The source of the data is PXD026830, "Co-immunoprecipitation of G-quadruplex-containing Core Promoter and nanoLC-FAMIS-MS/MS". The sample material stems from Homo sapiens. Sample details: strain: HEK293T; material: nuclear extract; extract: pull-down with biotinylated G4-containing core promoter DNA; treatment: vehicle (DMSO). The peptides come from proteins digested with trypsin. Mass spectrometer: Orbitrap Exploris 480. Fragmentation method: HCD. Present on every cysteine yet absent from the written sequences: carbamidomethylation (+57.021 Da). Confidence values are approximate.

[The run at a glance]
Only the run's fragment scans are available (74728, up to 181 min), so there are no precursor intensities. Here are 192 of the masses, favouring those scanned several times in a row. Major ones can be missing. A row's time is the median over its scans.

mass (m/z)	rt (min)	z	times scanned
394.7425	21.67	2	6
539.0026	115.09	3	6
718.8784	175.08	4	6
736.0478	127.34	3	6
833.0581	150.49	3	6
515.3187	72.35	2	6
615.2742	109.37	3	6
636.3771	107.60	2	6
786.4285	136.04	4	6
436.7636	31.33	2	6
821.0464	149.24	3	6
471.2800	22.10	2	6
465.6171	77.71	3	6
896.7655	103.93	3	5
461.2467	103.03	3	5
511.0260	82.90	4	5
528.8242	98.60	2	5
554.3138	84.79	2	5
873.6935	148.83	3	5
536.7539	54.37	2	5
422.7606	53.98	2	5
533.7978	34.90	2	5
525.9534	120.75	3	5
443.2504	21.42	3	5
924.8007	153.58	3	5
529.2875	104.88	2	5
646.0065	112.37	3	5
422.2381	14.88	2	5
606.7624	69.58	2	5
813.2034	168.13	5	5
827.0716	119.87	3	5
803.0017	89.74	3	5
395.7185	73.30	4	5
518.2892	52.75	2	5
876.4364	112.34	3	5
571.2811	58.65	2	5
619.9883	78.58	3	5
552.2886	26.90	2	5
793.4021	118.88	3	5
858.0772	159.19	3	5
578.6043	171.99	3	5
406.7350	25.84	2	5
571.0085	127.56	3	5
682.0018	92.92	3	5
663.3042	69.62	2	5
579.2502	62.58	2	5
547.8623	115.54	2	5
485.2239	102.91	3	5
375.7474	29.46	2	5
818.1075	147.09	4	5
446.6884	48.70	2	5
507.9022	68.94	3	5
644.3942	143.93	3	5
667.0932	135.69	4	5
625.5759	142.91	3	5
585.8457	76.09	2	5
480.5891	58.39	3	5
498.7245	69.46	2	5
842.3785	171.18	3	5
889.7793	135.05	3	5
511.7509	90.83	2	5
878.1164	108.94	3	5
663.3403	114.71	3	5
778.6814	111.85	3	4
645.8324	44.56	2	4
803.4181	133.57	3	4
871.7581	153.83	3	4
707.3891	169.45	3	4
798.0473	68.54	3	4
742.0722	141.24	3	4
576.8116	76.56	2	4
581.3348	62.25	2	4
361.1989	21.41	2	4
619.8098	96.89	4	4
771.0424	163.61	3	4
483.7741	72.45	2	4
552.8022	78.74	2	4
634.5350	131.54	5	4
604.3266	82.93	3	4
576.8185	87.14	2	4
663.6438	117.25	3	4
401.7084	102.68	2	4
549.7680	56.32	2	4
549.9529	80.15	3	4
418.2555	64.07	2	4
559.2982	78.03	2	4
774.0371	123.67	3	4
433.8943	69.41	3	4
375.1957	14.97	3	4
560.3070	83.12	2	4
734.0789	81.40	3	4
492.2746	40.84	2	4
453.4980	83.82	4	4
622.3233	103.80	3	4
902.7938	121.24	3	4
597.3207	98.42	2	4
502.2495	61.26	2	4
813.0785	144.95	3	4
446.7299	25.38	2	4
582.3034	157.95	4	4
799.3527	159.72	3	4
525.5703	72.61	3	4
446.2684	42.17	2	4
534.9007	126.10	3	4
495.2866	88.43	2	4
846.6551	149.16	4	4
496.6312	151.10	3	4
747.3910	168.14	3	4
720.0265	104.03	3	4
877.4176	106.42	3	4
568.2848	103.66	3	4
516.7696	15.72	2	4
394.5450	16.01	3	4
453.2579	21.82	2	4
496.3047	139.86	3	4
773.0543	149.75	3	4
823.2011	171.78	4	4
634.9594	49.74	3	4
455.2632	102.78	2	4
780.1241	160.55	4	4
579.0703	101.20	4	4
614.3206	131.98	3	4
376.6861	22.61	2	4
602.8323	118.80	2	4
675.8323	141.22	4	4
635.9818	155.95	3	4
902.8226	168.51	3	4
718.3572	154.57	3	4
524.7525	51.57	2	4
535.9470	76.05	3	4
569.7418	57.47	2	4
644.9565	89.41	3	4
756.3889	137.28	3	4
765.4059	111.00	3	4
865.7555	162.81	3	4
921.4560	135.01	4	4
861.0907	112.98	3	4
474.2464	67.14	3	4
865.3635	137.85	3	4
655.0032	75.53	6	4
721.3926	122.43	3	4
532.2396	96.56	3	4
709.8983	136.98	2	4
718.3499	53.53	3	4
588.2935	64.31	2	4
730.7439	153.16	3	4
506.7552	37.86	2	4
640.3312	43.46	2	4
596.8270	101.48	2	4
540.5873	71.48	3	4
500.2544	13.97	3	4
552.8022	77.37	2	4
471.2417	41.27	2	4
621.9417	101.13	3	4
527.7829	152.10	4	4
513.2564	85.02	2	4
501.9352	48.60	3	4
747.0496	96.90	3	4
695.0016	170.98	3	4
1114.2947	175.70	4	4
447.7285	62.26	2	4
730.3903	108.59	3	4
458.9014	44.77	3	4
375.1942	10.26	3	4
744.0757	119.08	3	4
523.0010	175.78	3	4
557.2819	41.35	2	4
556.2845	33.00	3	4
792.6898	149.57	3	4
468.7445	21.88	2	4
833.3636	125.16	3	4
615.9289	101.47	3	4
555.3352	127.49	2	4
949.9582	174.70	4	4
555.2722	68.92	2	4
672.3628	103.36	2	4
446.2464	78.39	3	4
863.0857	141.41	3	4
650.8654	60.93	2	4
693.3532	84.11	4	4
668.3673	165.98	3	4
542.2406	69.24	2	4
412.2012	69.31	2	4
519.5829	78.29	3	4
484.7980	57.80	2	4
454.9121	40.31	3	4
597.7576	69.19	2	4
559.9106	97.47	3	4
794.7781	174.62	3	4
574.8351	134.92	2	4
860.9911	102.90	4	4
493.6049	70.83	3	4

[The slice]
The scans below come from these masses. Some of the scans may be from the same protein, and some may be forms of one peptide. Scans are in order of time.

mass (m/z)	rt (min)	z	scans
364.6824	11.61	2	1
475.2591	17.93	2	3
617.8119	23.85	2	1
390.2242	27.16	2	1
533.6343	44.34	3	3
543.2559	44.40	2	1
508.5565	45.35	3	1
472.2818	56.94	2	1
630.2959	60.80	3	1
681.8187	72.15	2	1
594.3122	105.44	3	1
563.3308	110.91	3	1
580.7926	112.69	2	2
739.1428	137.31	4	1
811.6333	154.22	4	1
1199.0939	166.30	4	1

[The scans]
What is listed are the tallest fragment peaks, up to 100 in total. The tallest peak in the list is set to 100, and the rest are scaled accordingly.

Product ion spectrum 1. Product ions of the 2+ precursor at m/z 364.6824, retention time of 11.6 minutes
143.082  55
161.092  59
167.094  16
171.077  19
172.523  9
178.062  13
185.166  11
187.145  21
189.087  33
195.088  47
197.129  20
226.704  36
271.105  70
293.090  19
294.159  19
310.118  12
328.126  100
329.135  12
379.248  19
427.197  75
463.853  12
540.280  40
Rank 1: STLVGHD
Confidence in the match: 0.98
Alternative assignments: -
Interpreted peaks:
271.11 → y2 +HD
328.13 → y3 +G
427.20 → y4 +V
540.28 → y5 +L
189.09 → b2 +ST
310.12 → y3-18
171.08 → b2-18
161.09 → a2
167.09 → internal-GH-28
195.09 → internal-GH
294.16 → internal-VGH

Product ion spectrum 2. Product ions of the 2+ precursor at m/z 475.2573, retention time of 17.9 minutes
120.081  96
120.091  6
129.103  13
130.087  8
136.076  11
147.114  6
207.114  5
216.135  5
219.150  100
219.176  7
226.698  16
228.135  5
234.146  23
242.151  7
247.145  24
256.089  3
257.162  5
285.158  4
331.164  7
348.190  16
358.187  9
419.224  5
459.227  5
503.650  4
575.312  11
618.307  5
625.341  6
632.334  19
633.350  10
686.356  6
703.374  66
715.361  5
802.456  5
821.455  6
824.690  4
Rank 1: FVAGVGANSK
Confidence in the match: 0.99
Alternative assignments: -
Interpreted peaks:
147.11 → y1 +K
234.15 → y2 +S
348.19 → y3 +N
419.22 → y4 +A
575.31 → y6 +VG
632.33 → y7 +G
703.37 → y8 +A
802.46 → y9 +V
247.15 → b2 +FV
129.10 → y1-18
130.09 → y1-17
216.14 → y2-18
331.16 → y3-17
459.23 → y5-17
686.36 → y8-17
219.15 → a2
228.14 → internal-VAG
285.16 → internal-AGVG
120.08 → imm. F

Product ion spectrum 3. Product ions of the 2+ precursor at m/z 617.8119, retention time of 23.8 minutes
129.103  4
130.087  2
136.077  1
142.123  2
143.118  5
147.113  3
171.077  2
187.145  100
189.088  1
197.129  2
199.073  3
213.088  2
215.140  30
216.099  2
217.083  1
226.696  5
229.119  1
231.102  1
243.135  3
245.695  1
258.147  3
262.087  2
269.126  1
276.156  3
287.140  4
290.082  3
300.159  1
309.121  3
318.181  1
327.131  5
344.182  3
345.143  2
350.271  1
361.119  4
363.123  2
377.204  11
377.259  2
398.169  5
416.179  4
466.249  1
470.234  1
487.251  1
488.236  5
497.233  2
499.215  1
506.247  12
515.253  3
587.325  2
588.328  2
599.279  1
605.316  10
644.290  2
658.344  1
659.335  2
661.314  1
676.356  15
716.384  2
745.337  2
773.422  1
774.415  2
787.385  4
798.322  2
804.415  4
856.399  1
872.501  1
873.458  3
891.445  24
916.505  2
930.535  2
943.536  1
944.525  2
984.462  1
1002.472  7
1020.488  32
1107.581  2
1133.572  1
Rank 1: TLESQAVETEK
Confidence in the match: 0.99
Alternative assignments: -
Interpreted peaks:
147.11 → y1 +K
276.16 → y2 +E
377.20 → y3 +T
506.25 → y4 +E
605.32 → y5 +V
676.36 → y6 +A
804.42 → y7 +Q
891.45 → y8 +S
1020.49 → y9 +E
1133.57 → y10 +L
215.14 → b2 +TL
344.18 → b3 +E
129.10 → y1-18
130.09 → y1-17
258.15 → y2-18
488.24 → y4-18
658.34 → y6-18
787.39 → y7-17
1002.47 → y9-18
197.13 → b2-18
187.15 → a2
189.09 → internal-ES-28
199.07 → internal-ES-18
216.10 → internal-SQ
217.08 → internal-ES
229.12 → internal-VE
243.14 → internal-LE
327.13 → internal-ESQ-18
345.14 → internal-ESQ
416.18 → internal-ESQA

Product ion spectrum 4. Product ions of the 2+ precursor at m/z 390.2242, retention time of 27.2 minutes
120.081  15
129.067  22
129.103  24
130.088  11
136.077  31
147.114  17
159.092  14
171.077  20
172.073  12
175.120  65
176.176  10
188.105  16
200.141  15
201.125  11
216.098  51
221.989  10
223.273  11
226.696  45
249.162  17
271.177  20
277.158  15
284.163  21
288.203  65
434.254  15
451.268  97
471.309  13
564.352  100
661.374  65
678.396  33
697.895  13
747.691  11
Rank 1: no reliable match

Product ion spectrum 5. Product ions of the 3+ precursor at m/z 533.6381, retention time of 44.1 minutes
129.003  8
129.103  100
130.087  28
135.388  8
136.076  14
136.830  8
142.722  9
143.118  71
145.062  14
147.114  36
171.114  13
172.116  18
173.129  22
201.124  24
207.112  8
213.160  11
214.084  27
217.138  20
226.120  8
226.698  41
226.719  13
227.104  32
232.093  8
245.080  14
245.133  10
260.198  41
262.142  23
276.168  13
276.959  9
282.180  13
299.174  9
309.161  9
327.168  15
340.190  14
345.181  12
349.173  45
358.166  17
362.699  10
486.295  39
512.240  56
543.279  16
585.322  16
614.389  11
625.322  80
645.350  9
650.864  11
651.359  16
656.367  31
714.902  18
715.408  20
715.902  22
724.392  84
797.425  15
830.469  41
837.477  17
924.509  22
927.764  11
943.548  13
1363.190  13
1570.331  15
Rank 1: AVKDELLSEKPEIK
Confidence in the match: 0.99
Alternative assignments: -
Interpreted peaks:
147.11 → y1 +K
260.20 → y2 +I
486.30 → y4 +PE
614.39 → y5 +K
830.47 → y7 +SE
943.55 → y8 +L
650.86 → y11^2 +DEL
714.90 → y12^2 +K
171.11 → b2 +AV
543.28 → b5 +KDE
656.37 → b6 +L
129.10 → y1-18
130.09 → y1-17
282.18 → b3-17
143.12 → a2
327.17 → internal-SEK-18
340.19 → internal-PEI
345.18 → internal-SEK
358.17 → internal-DEL
715.41 → y12^2 isotope

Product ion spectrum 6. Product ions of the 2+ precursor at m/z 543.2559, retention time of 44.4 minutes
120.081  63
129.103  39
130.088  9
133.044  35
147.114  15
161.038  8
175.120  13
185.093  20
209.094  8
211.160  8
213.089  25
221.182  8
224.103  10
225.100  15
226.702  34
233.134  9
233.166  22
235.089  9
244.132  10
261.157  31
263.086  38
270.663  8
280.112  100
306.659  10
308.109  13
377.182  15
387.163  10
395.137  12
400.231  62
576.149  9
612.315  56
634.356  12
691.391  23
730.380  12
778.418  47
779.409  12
Rank 1: CFSGPYLNK
Confidence in the match: 0.99
Alternative assignments: -
Interpreted peaks:
147.11 → y1 +K
261.16 → y2 +N
634.36 → y5 +PYL
691.39 → y6 +G
778.42 → y7 +S
308.11 → b2 +CF
395.14 → b3 +S
129.10 → y1-18
130.09 → y1-17
244.13 → y2-17
133.04 → a1
280.11 → a2
120.08 → imm. F

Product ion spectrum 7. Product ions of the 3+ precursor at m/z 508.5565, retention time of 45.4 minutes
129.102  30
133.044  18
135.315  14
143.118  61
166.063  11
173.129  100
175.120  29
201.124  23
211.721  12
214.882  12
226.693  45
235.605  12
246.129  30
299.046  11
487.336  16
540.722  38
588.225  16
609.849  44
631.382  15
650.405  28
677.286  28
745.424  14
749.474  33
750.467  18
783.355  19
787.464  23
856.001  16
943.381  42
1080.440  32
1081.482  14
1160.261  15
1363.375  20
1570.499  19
Rank 1: AVCIHCMNEFSR
Confidence in the match: 0.90
Alternative assignments: -
Interpreted peaks:
175.12 → y1 +R
783.36 → y6
943.38 → y7 +C
1080.44 → y8 +H
540.72 → y8^2
677.29 → y10^2 +CI
143.12 → a2
133.04 → imm. C(cam)

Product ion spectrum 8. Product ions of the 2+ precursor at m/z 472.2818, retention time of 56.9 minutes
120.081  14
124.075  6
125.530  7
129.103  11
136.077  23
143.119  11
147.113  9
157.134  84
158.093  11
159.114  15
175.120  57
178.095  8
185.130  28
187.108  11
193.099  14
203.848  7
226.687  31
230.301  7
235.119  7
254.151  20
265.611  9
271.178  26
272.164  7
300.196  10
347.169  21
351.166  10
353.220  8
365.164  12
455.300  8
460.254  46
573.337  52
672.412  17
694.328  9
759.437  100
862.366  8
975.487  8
Rank 1: AISVILGDR
Confidence in the match: 0.99
Alternative assignments: -
Interpreted peaks:
175.12 → y1 +R
347.17 → y3 +GD
460.25 → y4 +L
573.34 → y5 +I
672.41 → y6 +V
759.44 → y7 +S
185.13 → b2 +AI
272.16 → b3 +S
158.09 → y1-17
254.15 → b3-18
353.22 → b4-18
157.13 → a2
159.11 → internal-SV-28
187.11 → internal-SV
300.20 → internal-ISV

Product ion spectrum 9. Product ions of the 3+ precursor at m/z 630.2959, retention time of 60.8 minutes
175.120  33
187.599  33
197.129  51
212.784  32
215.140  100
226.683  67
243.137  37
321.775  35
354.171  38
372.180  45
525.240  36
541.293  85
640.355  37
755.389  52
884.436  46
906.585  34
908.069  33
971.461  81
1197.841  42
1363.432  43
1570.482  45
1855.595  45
Rank 1: ELELMNSTSEDVAASHR
Confidence in the match: 0.99
Alternative assignments: -
Interpreted peaks:
175.12 → y1 +R
541.29 → y5
640.36 → y6 +V
755.39 → y7 +D
884.44 → y8 +E
971.46 → y9 +S
243.14 → b2 +EL
372.18 → b3 +E
354.17 → b3-18
215.14 → a2

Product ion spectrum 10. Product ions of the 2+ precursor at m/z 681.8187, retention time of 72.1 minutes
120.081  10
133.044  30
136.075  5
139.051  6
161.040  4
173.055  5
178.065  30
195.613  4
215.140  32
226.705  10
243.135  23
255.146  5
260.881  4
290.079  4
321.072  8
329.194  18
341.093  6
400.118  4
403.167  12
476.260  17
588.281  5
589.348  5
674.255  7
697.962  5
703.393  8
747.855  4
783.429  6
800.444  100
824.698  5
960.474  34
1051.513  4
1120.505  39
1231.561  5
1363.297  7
Rank 1: LECCPNLFGPR
Confidence in the match: 0.99
Alternative assignments: -
Interpreted peaks:
329.19 → y3 +GPR
476.26 → y4 +F
589.35 → y5 +L
703.39 → y6 +N
800.44 → y7 +P
960.47 → y8 +C
1120.51 → y9 +C
243.14 → b2 +LE
403.17 → b3 +C
255.15 → y2-17
215.14 → a2
290.08 → internal-EC
321.07 → internal-CC
120.08 → imm. F
133.04 → imm. C(cam)

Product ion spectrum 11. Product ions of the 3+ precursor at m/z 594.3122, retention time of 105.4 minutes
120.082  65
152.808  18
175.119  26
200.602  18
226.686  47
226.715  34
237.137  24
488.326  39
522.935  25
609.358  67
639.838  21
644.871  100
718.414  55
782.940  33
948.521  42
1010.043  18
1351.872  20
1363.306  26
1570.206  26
Rank 1: ESEFALRPTFDLTVR
Confidence in the match: 0.99
Alternative assignments: -
Interpreted peaks:
175.12 → y1 +R
488.33 → y4 +LTV
948.52 → y8
609.36 → y10^2 +LR
644.87 → y11^2 +A
718.41 → y12^2 +F
782.94 → y13^2 +E
120.08 → imm. F

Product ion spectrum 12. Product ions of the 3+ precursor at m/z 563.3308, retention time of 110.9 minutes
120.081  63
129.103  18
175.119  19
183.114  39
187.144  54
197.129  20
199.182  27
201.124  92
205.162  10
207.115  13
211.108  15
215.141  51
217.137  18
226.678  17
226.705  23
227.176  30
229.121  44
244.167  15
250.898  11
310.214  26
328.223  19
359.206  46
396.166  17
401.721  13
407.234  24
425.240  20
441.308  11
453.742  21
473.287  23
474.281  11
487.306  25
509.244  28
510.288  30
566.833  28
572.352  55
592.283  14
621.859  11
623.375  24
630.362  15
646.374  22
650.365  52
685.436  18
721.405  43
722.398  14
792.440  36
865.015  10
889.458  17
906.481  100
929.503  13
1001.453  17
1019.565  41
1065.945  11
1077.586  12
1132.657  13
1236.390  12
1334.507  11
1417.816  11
Rank 1: EVLTLLINAAYKPSR
Confidence in the match: 0.99
Alternative assignments: -
Interpreted peaks:
175.12 → y1 +R
359.21 → y3 +PS
487.31 → y4 +K
650.37 → y5 +Y
721.41 → y6 +A
792.44 → y7 +A
906.48 → y8 +N
453.74 → y8^2
1019.57 → y9 +I
510.29 → y9^2
1132.66 → y10 +L
566.83 → y10^2
623.38 → y11^2 +L
229.12 → b2 +EV
889.46 → y8-17
211.11 → b2-18
425.24 → b4-18
201.12 → a2
187.14 → internal-LT-28
197.13 → internal-LT-18
199.18 → internal-LL-28
215.14 → internal-LT
227.18 → internal-LL
310.21 → internal-LTL-18
328.22 → internal-LTL
441.31 → internal-LTLL

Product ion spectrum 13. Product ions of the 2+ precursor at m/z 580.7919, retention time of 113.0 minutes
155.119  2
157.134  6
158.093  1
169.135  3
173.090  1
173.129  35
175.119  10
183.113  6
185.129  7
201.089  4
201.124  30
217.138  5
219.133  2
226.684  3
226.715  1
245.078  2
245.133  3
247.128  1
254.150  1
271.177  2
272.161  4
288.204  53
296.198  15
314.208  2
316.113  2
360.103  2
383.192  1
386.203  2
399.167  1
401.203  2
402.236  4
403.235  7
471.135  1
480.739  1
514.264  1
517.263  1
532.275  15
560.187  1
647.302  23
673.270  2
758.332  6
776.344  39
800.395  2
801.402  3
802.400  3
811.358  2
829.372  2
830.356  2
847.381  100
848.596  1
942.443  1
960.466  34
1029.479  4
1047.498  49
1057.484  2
Rank 1: LSLEEMPWR
Confidence in the match: 0.99
Alternative assignments: -
Interpreted peaks:
175.12 → y1 +R
847.38 → y6
960.47 → y7 +L
480.74 → y7^2
1047.50 → y8 +S
201.12 → b2 +LS
314.21 → b3 +L
800.40 → b7
158.09 → y1-17
829.37 → y6-18
830.36 → y6-17
942.44 → y7-18
1029.48 → y8-18
183.11 → b2-18
296.20 → b3-18
173.13 → a2

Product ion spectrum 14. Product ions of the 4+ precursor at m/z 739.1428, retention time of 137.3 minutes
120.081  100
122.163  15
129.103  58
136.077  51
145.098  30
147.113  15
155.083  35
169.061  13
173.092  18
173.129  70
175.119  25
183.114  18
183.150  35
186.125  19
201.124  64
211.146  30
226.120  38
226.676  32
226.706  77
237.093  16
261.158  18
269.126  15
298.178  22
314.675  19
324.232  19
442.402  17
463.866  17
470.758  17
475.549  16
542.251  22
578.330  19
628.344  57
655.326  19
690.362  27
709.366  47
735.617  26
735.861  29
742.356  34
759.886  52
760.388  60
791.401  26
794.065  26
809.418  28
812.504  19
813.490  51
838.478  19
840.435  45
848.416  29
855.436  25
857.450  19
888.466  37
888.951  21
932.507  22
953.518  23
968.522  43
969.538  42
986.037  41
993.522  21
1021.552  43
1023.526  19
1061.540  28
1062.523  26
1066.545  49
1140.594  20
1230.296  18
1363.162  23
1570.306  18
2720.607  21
Rank 1: TVEFQHIIPISAVTGEGIEELKNCIR
Confidence in the match: 0.90
Alternative assignments: -
Interpreted peaks:
175.12 → y1 +R
690.36 → y5
932.51 → y7 +EL
1061.54 → y8 +E
709.37 → y12^2
759.89 → y13^2 +T
809.42 → y14^2 +V
888.47 → y16^2 +SA
993.52 → y18^2 +PI
201.12 → b2 +TV
742.36 → b6
855.44 → b7 +I
968.52 → b8 +I
183.11 → b2-18
173.13 → a2
298.18 → internal-PIS
120.08 → imm. F
760.39 → y13^2 isotope

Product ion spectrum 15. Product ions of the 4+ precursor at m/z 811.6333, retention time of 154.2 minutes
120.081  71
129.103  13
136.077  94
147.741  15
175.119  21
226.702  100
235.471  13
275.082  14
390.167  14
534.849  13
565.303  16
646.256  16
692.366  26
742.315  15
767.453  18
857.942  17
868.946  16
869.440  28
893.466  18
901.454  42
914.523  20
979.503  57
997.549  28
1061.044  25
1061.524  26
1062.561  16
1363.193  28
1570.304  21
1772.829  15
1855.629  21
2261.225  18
Rank 1: CNLEEISNYYGVSGFQTTEHFLTAVAHR
Confidence in the match: 0.90
Alternative assignments: -
Interpreted peaks:
175.12 → y1 +R
767.45 → y7
914.52 → y8 +F
857.94 → y15^2
901.45 → y16^2 +S
979.50 → y18^2 +GV
1061.04 → y19^2 +Y
275.08 → b2 +CN
646.26 → b5 +LEE
742.32 → b6-17
120.08 → imm. F
136.08 → imm. Y

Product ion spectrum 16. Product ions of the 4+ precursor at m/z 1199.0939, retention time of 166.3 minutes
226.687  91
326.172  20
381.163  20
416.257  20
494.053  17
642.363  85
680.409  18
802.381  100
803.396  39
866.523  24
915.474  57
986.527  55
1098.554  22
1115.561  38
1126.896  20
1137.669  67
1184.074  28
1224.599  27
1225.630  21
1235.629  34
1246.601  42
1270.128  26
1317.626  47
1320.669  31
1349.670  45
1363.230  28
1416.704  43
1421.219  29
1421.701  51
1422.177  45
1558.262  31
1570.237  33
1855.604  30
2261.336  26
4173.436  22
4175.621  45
Rank 1: no peptide assigned

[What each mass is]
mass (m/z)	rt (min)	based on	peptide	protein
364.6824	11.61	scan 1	STLVGHD	Streptavidin (P22629) of Streptomyces avidinii, a contaminant
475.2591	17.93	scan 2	FVAGVGANSK	GTPBP10
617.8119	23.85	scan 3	TLESQAVETEK	NLE1
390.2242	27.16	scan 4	unknown	-
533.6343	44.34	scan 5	AVKDELLSEKPEIK	NFIB
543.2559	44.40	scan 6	CFSGPYLNK	SFMBT1 (or a close relative)
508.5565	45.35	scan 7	AVCIHCMNEFSR	ZBED4
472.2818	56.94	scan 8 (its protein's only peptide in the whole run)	AISVILGDR	HBP1 (rests on one peptide)
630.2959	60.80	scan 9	ELELMNSTSEDVAASHR	ZBED4
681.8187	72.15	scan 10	LECCPNLFGPR	SFMBT1
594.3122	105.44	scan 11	ESEFALRPTFDLTVR	HERC5
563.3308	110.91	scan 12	EVLTLLINAAYKPSR	SFMBT1
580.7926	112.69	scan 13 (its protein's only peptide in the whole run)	LSLEEMPWR	CFAP54 (rests on one peptide)
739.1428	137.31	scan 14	TVEFQHIIPISAVTGEGIEELKNCIR	GTPBP10
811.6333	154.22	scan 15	CNLEEISNYYGVSGFQTTEHFLTAVAHR	GNL3L
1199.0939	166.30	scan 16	unknown	-

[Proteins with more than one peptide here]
- Scans 2 and 14: 2 peptides of GTP-binding protein 10 (GTPBP10, A4D1E9). These scans cover residues 67-76 and 315-340 of its 387 residues.
- Scans 6, 10 and 12: 3 peptides of Scm-like with four MBT domains protein 1 (SFMBT1, Q9UHJ3). These scans cover residues 511-519, 540-554 and 607-617 of its 866 residues. 1 of the peptides could also come from a close relative.
- Scans 7 and 9: 2 peptides of Zinc finger BED domain-containing protein 4 (ZBED4, O75132). These scans cover residues 304-315 and 1032-1048 of its 1171 residues.